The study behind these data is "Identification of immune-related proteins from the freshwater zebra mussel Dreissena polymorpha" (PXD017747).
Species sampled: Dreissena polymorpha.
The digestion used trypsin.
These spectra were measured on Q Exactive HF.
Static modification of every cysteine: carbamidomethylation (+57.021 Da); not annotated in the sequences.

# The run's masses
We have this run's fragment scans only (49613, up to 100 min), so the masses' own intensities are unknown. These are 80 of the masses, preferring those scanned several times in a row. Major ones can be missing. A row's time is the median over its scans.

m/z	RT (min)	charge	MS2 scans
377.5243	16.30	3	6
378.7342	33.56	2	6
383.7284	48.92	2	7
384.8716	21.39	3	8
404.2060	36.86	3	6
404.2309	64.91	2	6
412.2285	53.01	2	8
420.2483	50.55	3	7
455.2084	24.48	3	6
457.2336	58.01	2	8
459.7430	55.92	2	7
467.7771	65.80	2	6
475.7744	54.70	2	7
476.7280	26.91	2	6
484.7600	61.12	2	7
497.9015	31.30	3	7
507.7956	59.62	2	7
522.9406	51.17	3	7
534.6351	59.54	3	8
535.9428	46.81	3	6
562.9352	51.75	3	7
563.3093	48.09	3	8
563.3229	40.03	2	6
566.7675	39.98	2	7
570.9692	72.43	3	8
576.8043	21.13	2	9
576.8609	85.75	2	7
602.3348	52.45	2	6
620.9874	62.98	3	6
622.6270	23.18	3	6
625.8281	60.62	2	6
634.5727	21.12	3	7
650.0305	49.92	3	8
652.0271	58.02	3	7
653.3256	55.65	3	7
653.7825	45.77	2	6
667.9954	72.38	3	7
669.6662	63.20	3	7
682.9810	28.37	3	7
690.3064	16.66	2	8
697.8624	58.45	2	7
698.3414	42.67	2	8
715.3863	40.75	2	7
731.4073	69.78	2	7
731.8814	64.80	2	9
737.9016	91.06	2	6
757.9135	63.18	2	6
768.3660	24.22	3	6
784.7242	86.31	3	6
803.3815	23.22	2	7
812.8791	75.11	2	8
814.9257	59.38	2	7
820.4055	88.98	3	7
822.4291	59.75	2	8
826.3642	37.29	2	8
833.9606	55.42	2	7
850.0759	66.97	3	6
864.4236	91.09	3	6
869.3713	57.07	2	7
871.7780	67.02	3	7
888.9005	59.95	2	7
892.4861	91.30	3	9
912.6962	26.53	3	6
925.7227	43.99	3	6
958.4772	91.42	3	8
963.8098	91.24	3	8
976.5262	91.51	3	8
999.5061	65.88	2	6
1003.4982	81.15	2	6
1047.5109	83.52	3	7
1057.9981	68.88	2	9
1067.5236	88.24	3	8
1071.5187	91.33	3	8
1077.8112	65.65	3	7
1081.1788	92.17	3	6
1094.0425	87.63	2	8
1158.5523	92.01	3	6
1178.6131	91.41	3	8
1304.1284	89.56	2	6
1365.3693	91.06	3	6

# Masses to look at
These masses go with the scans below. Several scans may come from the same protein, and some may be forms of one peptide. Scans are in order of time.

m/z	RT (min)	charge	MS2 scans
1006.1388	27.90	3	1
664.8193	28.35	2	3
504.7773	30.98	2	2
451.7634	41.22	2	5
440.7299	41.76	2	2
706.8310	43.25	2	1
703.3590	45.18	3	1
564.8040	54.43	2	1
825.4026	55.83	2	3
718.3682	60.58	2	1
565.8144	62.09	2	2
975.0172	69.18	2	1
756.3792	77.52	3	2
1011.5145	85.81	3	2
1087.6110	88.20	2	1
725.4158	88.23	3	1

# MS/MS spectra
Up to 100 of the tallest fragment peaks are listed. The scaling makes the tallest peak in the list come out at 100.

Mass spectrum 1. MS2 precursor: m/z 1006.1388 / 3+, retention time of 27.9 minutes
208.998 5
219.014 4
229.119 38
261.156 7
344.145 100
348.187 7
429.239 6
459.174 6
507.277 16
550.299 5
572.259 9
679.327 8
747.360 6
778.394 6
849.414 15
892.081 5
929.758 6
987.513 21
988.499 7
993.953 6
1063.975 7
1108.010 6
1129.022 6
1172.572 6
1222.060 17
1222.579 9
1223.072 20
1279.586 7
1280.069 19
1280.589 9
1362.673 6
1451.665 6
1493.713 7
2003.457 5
Suggested sequence: none found

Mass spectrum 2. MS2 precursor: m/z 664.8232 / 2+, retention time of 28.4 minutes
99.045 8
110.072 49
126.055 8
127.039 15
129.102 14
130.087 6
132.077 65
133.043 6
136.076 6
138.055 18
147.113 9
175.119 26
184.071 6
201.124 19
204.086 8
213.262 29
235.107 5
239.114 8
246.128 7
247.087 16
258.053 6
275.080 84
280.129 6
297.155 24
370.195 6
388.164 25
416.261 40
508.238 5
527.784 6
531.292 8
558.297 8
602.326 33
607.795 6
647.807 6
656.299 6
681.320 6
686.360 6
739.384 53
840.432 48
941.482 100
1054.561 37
Suggested sequence: NCITTHADQLR, very high
Ion assignments:
| m/z | ion |
|---|---|
| 175.119 | y1 |
| 416.261 | y3 |
| 531.292 | y4 |
| 602.326 | y5 |
| 739.384 | y6 |
| 370.195 | y6 2+ |
| 840.432 | y7 |
| 941.482 | y8 |
| 1054.561 | y9 |
| 527.784 | y9 2+ |
| 607.795 | y10 2+ |
| 275.080 | b2 |
| 388.164 | b3 |
| 258.053 | b2-NH3 |
| 247.087 | a2 |
| 239.114 | TH internal |
| 110.072 | imm H |
| 133.043 | imm C(cam) |

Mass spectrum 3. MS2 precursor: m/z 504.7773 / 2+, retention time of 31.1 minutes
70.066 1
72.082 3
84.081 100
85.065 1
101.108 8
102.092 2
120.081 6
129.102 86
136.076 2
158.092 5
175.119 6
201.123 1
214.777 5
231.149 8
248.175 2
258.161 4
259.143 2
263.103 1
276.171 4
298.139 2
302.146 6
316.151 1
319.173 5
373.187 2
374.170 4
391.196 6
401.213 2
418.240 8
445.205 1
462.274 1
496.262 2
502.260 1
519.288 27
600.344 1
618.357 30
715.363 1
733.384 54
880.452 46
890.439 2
Suggested sequence: KFDVTVSGR, very high
Ion assignments:
| m/z | ion |
|---|---|
| 175.119 | y1 |
| 319.173 | y3 |
| 418.240 | y4 |
| 519.288 | y5 |
| 618.357 | y6 |
| 733.384 | y7 |
| 880.452 | y8 |
| 276.171 | b2 |
| 391.196 | b3 |
| 158.092 | y1-NH3 |
| 302.146 | y3-NH3 |
| 401.213 | y4-NH3 |
| 502.260 | y5-NH3 |
| 600.344 | y6-H2O |
| 258.161 | b2-H2O |
| 259.143 | b2-NH3 |
| 373.187 | b3-H2O |
| 374.170 | b3-NH3 |
| 101.108 | a1 |
| 248.175 | a2 |
| 496.262 | parent-NH3 2+ |
| 201.123 | VT internal |
| 263.103 | FD internal |
| 298.139 | DVT-H2O internal |
| 316.151 | DVT internal |
| 72.082 | imm V |
| 84.081 | imm K-NH3 |
| 120.081 | imm F |

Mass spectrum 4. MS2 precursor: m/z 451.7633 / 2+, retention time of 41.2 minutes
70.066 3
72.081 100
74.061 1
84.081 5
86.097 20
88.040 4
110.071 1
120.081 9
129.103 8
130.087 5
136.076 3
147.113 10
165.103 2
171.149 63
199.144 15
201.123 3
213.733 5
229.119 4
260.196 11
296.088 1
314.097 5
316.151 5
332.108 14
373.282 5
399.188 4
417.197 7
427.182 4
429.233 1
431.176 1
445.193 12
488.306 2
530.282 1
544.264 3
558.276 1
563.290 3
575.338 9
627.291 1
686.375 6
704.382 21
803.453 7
Suggested sequence: VVESDLIK, very high
Ion assignments:
| m/z | ion |
|---|---|
| 147.113 | y1 |
| 260.196 | y2 |
| 373.282 | y3 |
| 488.306 | y4 |
| 575.338 | y5 |
| 704.382 | y6 |
| 803.453 | y7 |
| 199.144 | b2 |
| 129.103 | y1-H2O |
| 130.087 | y1-NH3 |
| 686.375 | y6-H2O |
| 171.149 | a2 |
| 201.123 | VE-CO internal |
| 229.119 | VE internal |
| 314.097 | ESD-H2O internal |
| 316.151 | VES internal |
| 332.108 | ESD internal |
| 429.233 | SDLI internal |
| 431.176 | VESD internal |
| 445.193 | ESDL internal |
| 72.081 | imm V |
| 84.081 | imm K-NH3 |
| 86.097 | imm L/I |
| 88.040 | imm D |

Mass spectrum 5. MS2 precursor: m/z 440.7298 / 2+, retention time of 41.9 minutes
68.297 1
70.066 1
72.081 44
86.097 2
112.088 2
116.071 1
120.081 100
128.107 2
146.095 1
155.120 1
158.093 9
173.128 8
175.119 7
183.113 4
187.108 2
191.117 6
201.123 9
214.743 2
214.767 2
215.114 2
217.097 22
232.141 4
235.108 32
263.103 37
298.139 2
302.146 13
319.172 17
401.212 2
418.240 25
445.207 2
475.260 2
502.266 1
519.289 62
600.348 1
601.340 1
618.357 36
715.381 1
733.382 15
Compared with scan 3, the neutral mass is about 128.10 Da lighter. Recurring here: scan 3's y1, y3, y4, y5, y6 and y7. Shifted by that mass: that scan's b3 to 263.103 (b2 here).
Suggested sequence: FDVTVSGR, very high
Ion assignments:
| m/z | ion |
|---|---|
| 175.119 | y1 |
| 232.141 | y2 |
| 319.172 | y3 |
| 418.240 | y4 |
| 519.289 | y5 |
| 618.357 | y6 |
| 733.382 | y7 |
| 263.103 | b2 |
| 158.093 | y1-NH3 |
| 215.114 | y2-NH3 |
| 302.146 | y3-NH3 |
| 401.212 | y4-NH3 |
| 502.266 | y5-NH3 |
| 600.348 | y6-H2O |
| 445.207 | b4-H2O |
| 235.108 | a2 |
| 173.128 | VT-CO internal |
| 183.113 | VT-H2O internal |
| 187.108 | VS internal |
| 201.123 | VT internal |
| 72.081 | imm V |
| 112.088 | imm R-NH3 |
| 120.081 | imm F |

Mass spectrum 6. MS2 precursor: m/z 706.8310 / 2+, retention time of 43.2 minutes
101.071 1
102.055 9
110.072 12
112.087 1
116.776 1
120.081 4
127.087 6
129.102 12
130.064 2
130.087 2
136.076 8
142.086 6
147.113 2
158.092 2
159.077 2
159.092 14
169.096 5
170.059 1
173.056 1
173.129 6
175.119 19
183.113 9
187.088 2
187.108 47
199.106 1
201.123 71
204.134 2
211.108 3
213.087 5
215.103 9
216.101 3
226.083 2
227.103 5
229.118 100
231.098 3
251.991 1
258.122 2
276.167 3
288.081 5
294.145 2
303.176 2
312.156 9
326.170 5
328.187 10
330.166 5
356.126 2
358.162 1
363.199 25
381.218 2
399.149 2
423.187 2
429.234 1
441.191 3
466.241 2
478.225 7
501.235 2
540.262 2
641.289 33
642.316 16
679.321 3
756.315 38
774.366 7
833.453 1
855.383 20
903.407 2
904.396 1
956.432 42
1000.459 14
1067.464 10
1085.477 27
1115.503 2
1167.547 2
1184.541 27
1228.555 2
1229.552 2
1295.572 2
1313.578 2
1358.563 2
Suggested sequence: VEVETVDYDSTR, very high
Ion assignments:
| m/z | ion |
|---|---|
| 175.119 | y1 |
| 276.167 | y2 |
| 363.199 | y3 |
| 478.225 | y4 |
| 641.289 | y5 |
| 756.315 | y6 |
| 855.383 | y7 |
| 956.432 | y8 |
| 1085.477 | y9 |
| 1184.541 | y10 |
| 1313.578 | y11 |
| 229.118 | b2 |
| 328.187 | b3 |
| 158.092 | y1-NH3 |
| 1067.464 | y9-H2O |
| 1295.572 | y11-H2O |
| 211.108 | b2-H2O |
| 540.262 | b5-H2O |
| 201.123 | a2 |
| 213.087 | ET-H2O internal |
| 231.098 | ET internal |
| 312.156 | VET-H2O internal |
| 330.166 | VET internal |
| 358.162 | EVE internal |
| 429.234 | VETV internal |
| 102.055 | imm E |
| 112.087 | imm R-NH3 |
| 136.076 | imm Y |
Likely interfering peptide: DVGDDAWENNPEGNHYQR (3+, m/z 705.96): b2 215.103, y2 303.176, y3 466.241, y6 774.366, y7 903.407, y8 1000.459

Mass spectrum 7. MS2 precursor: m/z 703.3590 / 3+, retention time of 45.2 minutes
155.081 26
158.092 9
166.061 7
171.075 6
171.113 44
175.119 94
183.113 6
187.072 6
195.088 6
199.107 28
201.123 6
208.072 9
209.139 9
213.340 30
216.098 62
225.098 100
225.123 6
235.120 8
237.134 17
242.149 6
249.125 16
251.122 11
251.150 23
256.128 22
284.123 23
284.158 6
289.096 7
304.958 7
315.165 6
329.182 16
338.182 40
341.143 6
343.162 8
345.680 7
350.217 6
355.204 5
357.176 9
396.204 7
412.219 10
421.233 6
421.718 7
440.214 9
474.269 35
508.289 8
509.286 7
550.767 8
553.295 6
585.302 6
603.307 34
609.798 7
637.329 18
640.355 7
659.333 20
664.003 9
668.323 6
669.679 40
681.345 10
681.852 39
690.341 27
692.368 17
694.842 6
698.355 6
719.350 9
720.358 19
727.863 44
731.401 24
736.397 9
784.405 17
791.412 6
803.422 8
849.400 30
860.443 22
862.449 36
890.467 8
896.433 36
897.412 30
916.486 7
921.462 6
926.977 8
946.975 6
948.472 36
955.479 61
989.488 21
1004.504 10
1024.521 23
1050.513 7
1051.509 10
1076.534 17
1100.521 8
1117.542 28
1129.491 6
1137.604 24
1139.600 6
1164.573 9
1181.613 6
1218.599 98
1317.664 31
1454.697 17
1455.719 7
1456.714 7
Suggested sequence: TPGEGVIHVTQEEKEAIDR, very high
Ion assignments:
| m/z | ion |
|---|---|
| 175.119 | y1 |
| 474.269 | y4 |
| 603.307 | y5 |
| 731.401 | y6 |
| 860.443 | y7 |
| 989.488 | y8 |
| 1117.542 | y9 |
| 1218.599 | y10 |
| 609.798 | y10 2+ |
| 1317.664 | y11 |
| 659.333 | y11 2+ |
| 727.863 | y12 2+ |
| 784.405 | y13 2+ |
| 862.449 | y15 2+ |
| 926.977 | y16 2+ |
| 955.479 | y17 2+ |
| 199.107 | b2 |
| 256.128 | b3 |
| 791.412 | b8 |
| 396.204 | b8 2+ |
| 890.467 | b9 |
| 158.092 | y1-NH3 |
| 585.302 | y5-H2O |
| 421.718 | y7-H2O 2+ |
| 1100.521 | y9-NH3 |
| 550.767 | y9-NH3 2+ |
| 719.350 | y12-NH3 2+ |
| 946.975 | y17-NH3 2+ |
| 171.113 | a2 |
| 155.081 | PG internal |
| 183.113 | VT-H2O internal |
| 187.072 | GE internal |
| 201.123 | VT internal |
| 209.139 | HV-CO internal |
| 237.134 | HV internal |
| 251.150 | IH internal |
| 284.123 | PGE internal |
| 329.182 | VTQ internal |
| 338.182 | HVT internal |
| 341.143 | PGEG internal |
| 343.162 | GEGV internal |
| 350.217 | VIH internal |
| 440.214 | PGEGV internal |
| 553.295 | PGEGVI internal |

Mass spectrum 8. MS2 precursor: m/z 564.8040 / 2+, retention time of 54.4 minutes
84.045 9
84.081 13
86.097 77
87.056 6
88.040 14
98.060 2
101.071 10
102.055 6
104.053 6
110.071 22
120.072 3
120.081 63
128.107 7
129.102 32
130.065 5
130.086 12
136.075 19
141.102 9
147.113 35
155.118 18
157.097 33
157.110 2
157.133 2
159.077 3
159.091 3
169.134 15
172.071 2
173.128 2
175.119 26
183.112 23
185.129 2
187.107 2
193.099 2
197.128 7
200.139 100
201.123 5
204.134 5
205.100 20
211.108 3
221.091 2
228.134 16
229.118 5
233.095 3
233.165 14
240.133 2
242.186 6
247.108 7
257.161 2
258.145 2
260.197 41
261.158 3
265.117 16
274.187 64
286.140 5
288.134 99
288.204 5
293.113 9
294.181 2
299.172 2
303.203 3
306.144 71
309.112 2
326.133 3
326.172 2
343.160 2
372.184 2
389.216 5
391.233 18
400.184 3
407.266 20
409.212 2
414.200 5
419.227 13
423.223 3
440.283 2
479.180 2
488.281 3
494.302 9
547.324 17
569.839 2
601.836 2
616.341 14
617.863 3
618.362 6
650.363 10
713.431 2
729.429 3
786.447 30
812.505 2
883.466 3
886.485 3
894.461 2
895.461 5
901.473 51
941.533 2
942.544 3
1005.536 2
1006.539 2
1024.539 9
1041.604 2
Suggested sequence: NIDGIQVDVR, very high
Ion assignments:
| m/z | ion |
|---|---|
| 175.119 | y1 |
| 274.187 | y2 |
| 389.216 | y3 |
| 488.281 | y4 |
| 616.341 | y5 |
| 729.429 | y6 |
| 786.447 | y7 |
| 901.473 | y8 |
| 228.134 | b2 |
| 343.160 | b3 |
| 400.184 | b4 |
| 157.110 | y1-H2O |
| 257.161 | y2-NH3 |
| 372.184 | y3-NH3 |
| 883.466 | y8-H2O |
| 211.108 | b2-NH3 |
| 326.133 | b3-NH3 |
| 87.056 | a1 |
| 200.139 | a2 |
| 286.140 | IDG internal |
| 299.172 | GIQ internal |
| 414.200 | DGIQ internal |
| 84.045 | imm Q-NH3 |
| 86.097 | imm L/I |
| 88.040 | imm D |
| 101.071 | imm Q |

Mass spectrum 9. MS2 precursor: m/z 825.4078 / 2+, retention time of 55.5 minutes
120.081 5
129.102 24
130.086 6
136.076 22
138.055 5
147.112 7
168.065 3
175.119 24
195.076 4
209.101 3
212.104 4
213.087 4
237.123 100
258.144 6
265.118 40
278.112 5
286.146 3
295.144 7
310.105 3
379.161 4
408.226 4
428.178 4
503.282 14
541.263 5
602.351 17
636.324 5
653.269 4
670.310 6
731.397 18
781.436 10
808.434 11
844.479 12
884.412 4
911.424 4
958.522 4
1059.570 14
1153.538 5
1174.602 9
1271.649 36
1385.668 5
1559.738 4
Suggested sequence: TYNPDTNLEVNIEK, very high
Ion assignments:
| m/z | ion |
|---|---|
| 147.112 | y1 |
| 503.282 | y4 |
| 602.351 | y5 |
| 731.397 | y6 |
| 844.479 | y7 |
| 958.522 | y8 |
| 1059.570 | y9 |
| 1174.602 | y10 |
| 1271.649 | y11 |
| 636.324 | y11 2+ |
| 265.118 | b2 |
| 379.161 | b3 |
| 129.102 | y1-H2O |
| 130.086 | y1-NH3 |
| 258.144 | y2-H2O |
| 237.123 | a2 |
| 212.104 | NP internal |
| 213.087 | PD internal |
| 278.112 | YN internal |
| 428.178 | NPDT internal |
| 541.263 | PDTNL internal |
| 670.310 | PDTNLE internal |
| 136.076 | imm Y |

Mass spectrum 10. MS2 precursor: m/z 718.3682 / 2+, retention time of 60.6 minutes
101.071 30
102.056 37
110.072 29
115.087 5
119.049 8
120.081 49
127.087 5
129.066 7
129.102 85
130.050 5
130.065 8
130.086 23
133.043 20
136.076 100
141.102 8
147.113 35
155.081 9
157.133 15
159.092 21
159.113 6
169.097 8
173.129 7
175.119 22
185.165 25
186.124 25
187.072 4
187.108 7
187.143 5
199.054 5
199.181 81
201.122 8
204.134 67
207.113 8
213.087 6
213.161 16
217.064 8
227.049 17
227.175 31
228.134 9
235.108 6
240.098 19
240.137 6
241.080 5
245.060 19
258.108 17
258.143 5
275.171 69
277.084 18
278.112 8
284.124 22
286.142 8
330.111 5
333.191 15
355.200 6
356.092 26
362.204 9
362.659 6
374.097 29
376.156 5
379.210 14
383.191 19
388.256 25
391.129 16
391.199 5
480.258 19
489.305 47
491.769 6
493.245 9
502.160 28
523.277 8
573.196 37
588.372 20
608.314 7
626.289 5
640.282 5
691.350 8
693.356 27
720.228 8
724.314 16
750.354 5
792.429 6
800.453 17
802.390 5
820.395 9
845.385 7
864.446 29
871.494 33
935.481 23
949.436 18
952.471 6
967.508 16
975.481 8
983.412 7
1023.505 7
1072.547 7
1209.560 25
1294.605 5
Suggested sequence: LIADACVSIMSQK, very high
Ion assignments:
| m/z | ion |
|---|---|
| 147.113 | y1 |
| 275.171 | y2 |
| 362.204 | y3 |
| 493.245 | y4 |
| 693.356 | y6 |
| 792.429 | y7 |
| 952.471 | y8 |
| 1023.505 | y9 |
| 1209.560 | y11 |
| 227.175 | b2 |
| 129.102 | y1-H2O |
| 130.086 | y1-NH3 |
| 258.143 | y2-NH3 |
| 626.289 | b6-H2O |
| 199.181 | a2 |
| 101.071 | imm Q |
| 133.043 | imm C(cam) |

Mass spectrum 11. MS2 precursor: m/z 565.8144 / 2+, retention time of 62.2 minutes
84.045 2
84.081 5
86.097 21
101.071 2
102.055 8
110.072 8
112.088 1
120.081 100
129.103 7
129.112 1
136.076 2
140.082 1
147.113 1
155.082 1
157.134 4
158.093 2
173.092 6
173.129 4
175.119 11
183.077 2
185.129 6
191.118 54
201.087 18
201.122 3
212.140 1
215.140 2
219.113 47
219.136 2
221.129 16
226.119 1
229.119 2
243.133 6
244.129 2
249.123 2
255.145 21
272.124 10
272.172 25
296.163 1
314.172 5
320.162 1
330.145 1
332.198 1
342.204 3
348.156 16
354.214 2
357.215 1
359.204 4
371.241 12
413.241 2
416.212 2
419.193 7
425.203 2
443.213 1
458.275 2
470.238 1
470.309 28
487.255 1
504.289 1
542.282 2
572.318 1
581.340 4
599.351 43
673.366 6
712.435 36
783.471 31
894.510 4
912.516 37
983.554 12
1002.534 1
Suggested sequence: FAEALEVVPR, very high
Ion assignments:
| m/z | ion |
|---|---|
| 175.119 | y1 |
| 272.172 | y2 |
| 371.241 | y3 |
| 470.309 | y4 |
| 599.351 | y5 |
| 712.435 | y6 |
| 783.471 | y7 |
| 912.516 | y8 |
| 983.554 | y9 |
| 219.113 | b2 |
| 348.156 | b3 |
| 419.193 | b4 |
| 158.093 | y1-NH3 |
| 255.145 | y2-NH3 |
| 354.214 | y3-NH3 |
| 581.340 | y5-H2O |
| 894.510 | y8-H2O |
| 330.145 | b3-H2O |
| 191.118 | a2 |
| 320.162 | a3 |
| 157.134 | AL-CO internal |
| 173.092 | AE-CO internal |
| 183.077 | AE-H2O internal |
| 185.129 | AL internal |
| 201.087 | AE internal |
| 201.122 | EV-CO internal |
| 215.140 | LE-CO internal |
| 229.119 | EV internal |
| 243.133 | LE internal |
| 272.124 | AEA internal |
| 296.163 | EAL-H2O internal |
| 314.172 | EAL internal |
| 342.204 | LEV internal |
| 413.241 | ALEV internal |
| 443.213 | EALE internal |
| 84.045 | imm E-H2O |
| 86.097 | imm L/I |
| 102.055 | imm E |
| 112.088 | imm R-NH3 |
| 120.081 | imm F |
| 129.112 | imm R |
Likely interfering peptide: TFSLDKDLVTNVSPR (3+, m/z 564.64): b2 249.123, y3 359.204, y4 458.275, y5 572.318, y6 673.366

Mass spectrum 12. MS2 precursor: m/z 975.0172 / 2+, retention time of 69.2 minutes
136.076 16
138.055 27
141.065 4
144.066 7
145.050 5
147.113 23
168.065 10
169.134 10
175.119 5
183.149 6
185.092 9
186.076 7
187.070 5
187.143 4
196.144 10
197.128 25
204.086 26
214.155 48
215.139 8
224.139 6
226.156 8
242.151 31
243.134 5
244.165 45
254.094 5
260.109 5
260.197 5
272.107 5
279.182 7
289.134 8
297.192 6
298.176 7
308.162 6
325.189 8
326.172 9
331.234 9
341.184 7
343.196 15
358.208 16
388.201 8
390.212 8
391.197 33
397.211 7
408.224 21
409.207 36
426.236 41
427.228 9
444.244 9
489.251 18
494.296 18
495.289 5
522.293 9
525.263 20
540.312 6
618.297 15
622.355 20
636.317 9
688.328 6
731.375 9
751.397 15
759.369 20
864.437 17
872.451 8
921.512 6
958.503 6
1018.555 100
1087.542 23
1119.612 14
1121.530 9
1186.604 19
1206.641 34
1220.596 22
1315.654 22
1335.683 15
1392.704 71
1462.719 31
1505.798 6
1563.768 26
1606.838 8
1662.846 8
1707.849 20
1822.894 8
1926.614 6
Suggested sequence: QITTIGESTPGLEQYAIK, very high
Ion assignments:
| m/z | ion |
|---|---|
| 147.113 | y1 |
| 260.197 | y2 |
| 331.234 | y3 |
| 494.296 | y4 |
| 622.355 | y5 |
| 751.397 | y6 |
| 921.512 | y8 |
| 1018.555 | y9 |
| 1119.612 | y10 |
| 1206.641 | y11 |
| 1335.683 | y12 |
| 1392.704 | y13 |
| 1505.798 | y14 |
| 1606.838 | y15 |
| 242.151 | b2 |
| 343.196 | b3 |
| 444.244 | b4 |
| 224.139 | b2-H2O |
| 325.189 | b3-H2O |
| 326.172 | b3-NH3 |
| 426.236 | b4-H2O |
| 540.312 | b5-NH3 |
| 214.155 | a2 |
| 187.070 | GE internal |
| 187.143 | IT-CO internal |
| 197.128 | IT-H2O internal |
| 215.139 | IT internal |
| 243.134 | LE internal |
| 397.211 | PGLE internal |
| 525.263 | PGLEQ internal |
| 688.328 | PGLEQY internal |
| 136.076 | imm Y |
Likely interfering peptide: KCVTFEVEQVIEMNPK (2+, m/z 975.98): y2 244.165, b2 289.134, y3 358.208, b3 388.201, b4 489.251, b5 636.317, y6 731.375, y8 958.503, y9 1087.542, b9 1121.530, b10 1220.596, y11 1315.654, b12 1462.719, y13 1563.768, y14 1662.846

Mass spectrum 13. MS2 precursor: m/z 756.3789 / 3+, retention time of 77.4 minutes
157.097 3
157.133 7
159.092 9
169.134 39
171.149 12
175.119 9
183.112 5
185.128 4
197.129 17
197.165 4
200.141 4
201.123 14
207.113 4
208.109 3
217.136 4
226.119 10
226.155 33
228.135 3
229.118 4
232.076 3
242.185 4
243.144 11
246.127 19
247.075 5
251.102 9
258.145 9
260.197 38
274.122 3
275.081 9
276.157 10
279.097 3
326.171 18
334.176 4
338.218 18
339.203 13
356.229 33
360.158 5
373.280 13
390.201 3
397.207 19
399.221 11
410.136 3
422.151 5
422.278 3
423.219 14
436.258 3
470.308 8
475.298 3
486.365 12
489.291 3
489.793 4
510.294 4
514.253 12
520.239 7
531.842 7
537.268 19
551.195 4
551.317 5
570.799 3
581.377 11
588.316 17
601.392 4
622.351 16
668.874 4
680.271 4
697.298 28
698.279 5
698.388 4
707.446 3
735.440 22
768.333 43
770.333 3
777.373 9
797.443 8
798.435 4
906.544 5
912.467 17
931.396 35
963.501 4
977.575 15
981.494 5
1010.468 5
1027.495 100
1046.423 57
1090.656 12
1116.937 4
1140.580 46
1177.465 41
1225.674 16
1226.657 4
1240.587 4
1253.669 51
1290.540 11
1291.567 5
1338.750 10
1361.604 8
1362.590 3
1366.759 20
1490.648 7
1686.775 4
Suggested sequence: KNLPKPVDALMEYACNFEK, very high
Ion assignments:
| m/z | ion |
|---|---|
| 276.157 | y2 |
| 423.219 | y3 |
| 537.268 | y4 |
| 697.298 | y5 |
| 768.333 | y6 |
| 931.396 | y7 |
| 1490.648 | y12 |
| 1686.775 | y14 |
| 243.144 | b2 |
| 356.229 | b3 |
| 581.377 | b5 |
| 668.874 | b12 2+ |
| 258.145 | y2-H2O |
| 520.239 | y4-NH3 |
| 680.271 | y5-NH3 |
| 226.119 | b2-NH3 |
| 338.218 | b3-H2O |
| 339.203 | b3-NH3 |
| 436.258 | b4-NH3 |
| 399.221 | VDAL internal |
| 422.151 | CNF internal |
| 422.278 | PKPV internal |
| 551.195 | CNFE internal |

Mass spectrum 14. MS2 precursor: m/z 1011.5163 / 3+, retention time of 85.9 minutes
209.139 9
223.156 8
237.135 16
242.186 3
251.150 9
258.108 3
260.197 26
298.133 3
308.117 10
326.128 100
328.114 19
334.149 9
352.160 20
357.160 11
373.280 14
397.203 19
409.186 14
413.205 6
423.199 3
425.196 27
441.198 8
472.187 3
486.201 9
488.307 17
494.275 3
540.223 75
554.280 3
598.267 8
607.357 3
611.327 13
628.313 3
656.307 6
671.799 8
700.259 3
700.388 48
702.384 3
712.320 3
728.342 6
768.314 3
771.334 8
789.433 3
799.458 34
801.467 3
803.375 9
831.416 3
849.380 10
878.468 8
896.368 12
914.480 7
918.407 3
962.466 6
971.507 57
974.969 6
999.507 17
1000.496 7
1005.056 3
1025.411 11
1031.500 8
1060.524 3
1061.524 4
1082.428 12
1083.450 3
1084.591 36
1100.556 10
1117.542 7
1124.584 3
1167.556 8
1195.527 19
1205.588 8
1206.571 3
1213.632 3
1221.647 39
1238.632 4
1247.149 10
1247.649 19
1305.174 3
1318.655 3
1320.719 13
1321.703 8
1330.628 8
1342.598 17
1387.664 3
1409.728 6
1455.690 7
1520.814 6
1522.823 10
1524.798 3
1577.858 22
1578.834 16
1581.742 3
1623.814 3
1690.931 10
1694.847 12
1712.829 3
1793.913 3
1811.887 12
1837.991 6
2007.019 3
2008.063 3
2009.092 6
Suggested sequence: MGHVDPMQEGLFIGSLVHIGDVPDDILK, moderate
Ion assignments:
| m/z | ion |
|---|---|
| 260.197 | y2 |
| 373.280 | y3 |
| 488.307 | y4 |
| 700.388 | y6 |
| 799.458 | y7 |
| 914.480 | y8 |
| 971.507 | y9 |
| 1084.591 | y10 |
| 1221.647 | y11 |
| 611.327 | y11 2+ |
| 1320.719 | y12 |
| 1520.814 | y14 |
| 1577.858 | y15 |
| 789.433 | y15 2+ |
| 1690.931 | y16 |
| 1837.991 | y17 |
| 1247.149 | y23 2+ |
| 326.128 | b3 |
| 425.196 | b4 |
| 540.223 | b5 |
| 768.314 | b7 |
| 896.368 | b8 |
| 1025.411 | b9 |
| 1082.428 | b10 |
| 1195.527 | b11 |
| 598.267 | b11 2+ |
| 1342.598 | b12 |
| 671.799 | b12 2+ |
| 1455.690 | b13 |
| 728.342 | b13 2+ |
| 1712.829 | b16 |
| 1811.887 | b17 |
| 974.969 | b18 2+ |
| 1031.500 | b19 2+ |
| 1117.542 | b21 2+ |
| 1330.628 | b25 2+ |
| 242.186 | y2-H2O |
| 1124.584 | y21-NH3 2+ |
| 1238.632 | y23-NH3 2+ |
| 308.117 | b3-H2O |
| 1581.742 | b15-H2O |
| 298.133 | a3 |
| 397.203 | a4 |
| 209.139 | HV-CO internal |
| 223.156 | HI-CO internal |
| 237.135 | HV internal |
| 251.150 | HI internal |
| 258.108 | QE internal |
| 328.114 | PDD internal |
| 352.160 | HVD internal |
| 357.160 | PMQ internal |
| 409.186 | GHVD internal |
| 423.199 | HIGD internal |
| 441.198 | PDDI internal |
| 472.187 | DPMQ internal |
| 486.201 | PMQE internal |
| 554.280 | PDDIL internal |
| 656.307 | PMQEGL internal |
| 1247.649 | y23 2+ isotope |

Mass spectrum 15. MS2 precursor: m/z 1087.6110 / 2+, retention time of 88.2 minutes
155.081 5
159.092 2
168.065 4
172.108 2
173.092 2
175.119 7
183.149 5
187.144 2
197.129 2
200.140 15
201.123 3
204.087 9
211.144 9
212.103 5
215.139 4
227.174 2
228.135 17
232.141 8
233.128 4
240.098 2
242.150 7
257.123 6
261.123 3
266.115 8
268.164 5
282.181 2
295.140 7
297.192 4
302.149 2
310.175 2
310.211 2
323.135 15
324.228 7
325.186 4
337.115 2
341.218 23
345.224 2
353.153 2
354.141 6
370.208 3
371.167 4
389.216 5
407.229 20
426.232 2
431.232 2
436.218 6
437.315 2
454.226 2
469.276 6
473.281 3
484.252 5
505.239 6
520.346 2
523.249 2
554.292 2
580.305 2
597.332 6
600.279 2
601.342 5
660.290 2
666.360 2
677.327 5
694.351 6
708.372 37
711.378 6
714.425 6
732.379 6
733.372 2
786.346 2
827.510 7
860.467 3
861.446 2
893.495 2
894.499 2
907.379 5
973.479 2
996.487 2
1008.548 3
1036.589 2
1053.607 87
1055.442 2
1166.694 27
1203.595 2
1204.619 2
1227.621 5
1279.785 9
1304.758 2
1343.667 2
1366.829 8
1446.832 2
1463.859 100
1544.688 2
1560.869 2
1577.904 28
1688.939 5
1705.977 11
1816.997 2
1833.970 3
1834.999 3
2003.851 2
Suggested sequence: NLLQQNPSLLPELLQQIGR, high
Ion assignments:
| m/z | ion |
|---|---|
| 175.119 | y1 |
| 232.141 | y2 |
| 345.224 | y3 |
| 473.281 | y4 |
| 601.342 | y5 |
| 714.425 | y6 |
| 827.510 | y7 |
| 1053.607 | y9 |
| 1166.694 | y10 |
| 1279.785 | y11 |
| 1463.859 | y13 |
| 1577.904 | y14 |
| 228.135 | b2 |
| 341.218 | b3 |
| 469.276 | b4 |
| 597.332 | b5 |
| 711.378 | b6 |
| 1008.548 | b9 |
| 1036.589 | y9-NH3 |
| 1446.832 | y13-NH3 |
| 1560.869 | y14-NH3 |
| 1688.939 | y15-NH3 |
| 1816.997 | y16-NH3 |
| 580.305 | b5-NH3 |
| 694.351 | b6-NH3 |
| 200.140 | a2 |
| 183.149 | LP-CO internal |
| 201.123 | SL internal |
| 211.144 | LP internal |
| 212.103 | NP internal |
| 227.174 | LL internal |
| 242.150 | LQ internal |
| 257.123 | QQ internal |
| 324.228 | LLP internal |
| 370.208 | LQQ internal |
| 371.167 | QQN internal |
| 484.252 | LQQN internal |

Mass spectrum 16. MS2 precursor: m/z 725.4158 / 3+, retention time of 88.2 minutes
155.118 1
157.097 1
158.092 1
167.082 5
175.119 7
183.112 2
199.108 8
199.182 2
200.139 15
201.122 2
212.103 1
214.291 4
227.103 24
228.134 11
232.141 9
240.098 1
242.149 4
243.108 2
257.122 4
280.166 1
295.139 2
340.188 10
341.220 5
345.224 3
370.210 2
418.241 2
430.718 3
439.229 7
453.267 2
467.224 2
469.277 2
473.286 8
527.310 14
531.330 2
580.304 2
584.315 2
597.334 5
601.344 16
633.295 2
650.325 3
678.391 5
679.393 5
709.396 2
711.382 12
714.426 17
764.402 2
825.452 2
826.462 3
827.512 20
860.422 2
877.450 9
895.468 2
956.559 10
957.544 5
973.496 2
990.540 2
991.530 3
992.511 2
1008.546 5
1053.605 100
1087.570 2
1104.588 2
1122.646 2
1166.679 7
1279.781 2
Same neutral mass as scan 15, at another charge and at about the same time. The peaks in common include scan 15's y3, y4, y5, y6, y7, y9, y10 and y11.
Suggested sequence: NLLQQNPSLLPELLQQIGR, very high
Ion assignments:
| m/z | ion |
|---|---|
| 175.119 | y1 |
| 232.141 | y2 |
| 345.224 | y3 |
| 473.286 | y4 |
| 601.344 | y5 |
| 714.426 | y6 |
| 827.512 | y7 |
| 956.559 | y8 |
| 1053.605 | y9 |
| 527.310 | y9 2+ |
| 1166.679 | y10 |
| 1279.781 | y11 |
| 228.134 | b2 |
| 341.220 | b3 |
| 469.277 | b4 |
| 597.334 | b5 |
| 711.382 | b6 |
| 895.468 | b8 |
| 1008.546 | b9 |
| 158.092 | y1-NH3 |
| 584.315 | y5-NH3 |
| 580.304 | b5-NH3 |
| 877.450 | b8-H2O |
| 990.540 | b9-H2O |
| 991.530 | b9-NH3 |
| 1104.588 | b10-NH3 |
| 200.139 | a2 |
| 183.112 | SL-H2O internal |
| 199.108 | PE-CO internal |
| 201.122 | SL internal |
| 212.103 | NP internal |
| 227.103 | PE internal |
| 242.149 | LQ internal |
| 243.108 | QN internal |
| 340.188 | LPE internal |
| 370.210 | LQQ internal |

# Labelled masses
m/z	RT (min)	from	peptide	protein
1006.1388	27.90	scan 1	unlabelled	-
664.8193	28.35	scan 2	NCITTHADQLR	Uncharacterized protein (A0A9D4MBD4)
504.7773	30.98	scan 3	KFDVTVSGR	Alpha-macroglobulin receptor-binding domain-containing protein (A0A9D4L2A4)
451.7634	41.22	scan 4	VVESDLIK	Alpha-macroglobulin receptor-binding domain-containing protein (A0A9D4L2A4)
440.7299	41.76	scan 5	FDVTVSGR	Alpha-macroglobulin receptor-binding domain-containing protein (A0A9D4L2A4)
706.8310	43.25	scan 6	VEVETVDYDSTR	Alpha-macroglobulin receptor-binding domain-containing protein (A0A9D4L2A4)
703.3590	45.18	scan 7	TPGEGVIHVTQEEKEAIDR	UV excision repair protein RAD23 (A0A9D4BJI7)
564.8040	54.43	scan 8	NIDGIQVDVR	Uncharacterized protein (A0A9D4MBD4)
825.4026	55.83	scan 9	TYNPDTNLEVNIEK	Alpha-macroglobulin receptor-binding domain-containing protein (A0A9D4L2A4)
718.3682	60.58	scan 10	LIADACVSIMSQK	T-complex protein 1 subunit theta (A0A9D4I0I3)
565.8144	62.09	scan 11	FAEALEVVPR	T-complex protein 1 subunit theta (A0A9D4I0I3)
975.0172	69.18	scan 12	QITTIGESTPGLEQYAIK	T-complex protein 1 subunit theta (A0A9D4I0I3)
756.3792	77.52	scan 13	KNLPKPVDALMEYACNFEK	Alpha-macroglobulin receptor-binding domain-containing protein (A0A9D4L2A4)
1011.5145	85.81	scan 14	MGHVDPMQEGLFIGSLVHIGDVPDDILK (uncertain)	-
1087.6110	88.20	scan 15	NLLQQNPSLLPELLQQIGR	UV excision repair protein RAD23 (A0A9D4BJI7)
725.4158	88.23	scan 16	NLLQQNPSLLPELLQQIGR	UV excision repair protein RAD23 (A0A9D4BJI7)

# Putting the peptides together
- Scans 2 and 8: 2 peptides of Uncharacterized protein (DPMN_037661, A0A9D4MBD4). These scans cover residues 134-144 and 195-204 of its 352 residues.
- Scans 3, 4, 5, 6, 9 and 13: 6 peptides of Alpha-macroglobulin receptor-binding domain-containing protein (DPMN_092859, A0A9D4L2A4). These scans cover residues 163-176, 207-215, 332-339, 461-479 and 486-497 of its 598 residues.
- Scans 7, 15 and 16: 2 peptides of UV excision repair protein RAD23 (DPMN_084729, A0A9D4BJI7). These scans cover residues 294-312 and 347-365 of its 404 residues.
- Scans 10, 11 and 12: 3 peptides of T-complex protein 1 subunit theta (DPMN_046421, A0A9D4I0I3). These scans cover residues 128-140, 368-385 and 387-396 of its 492 residues.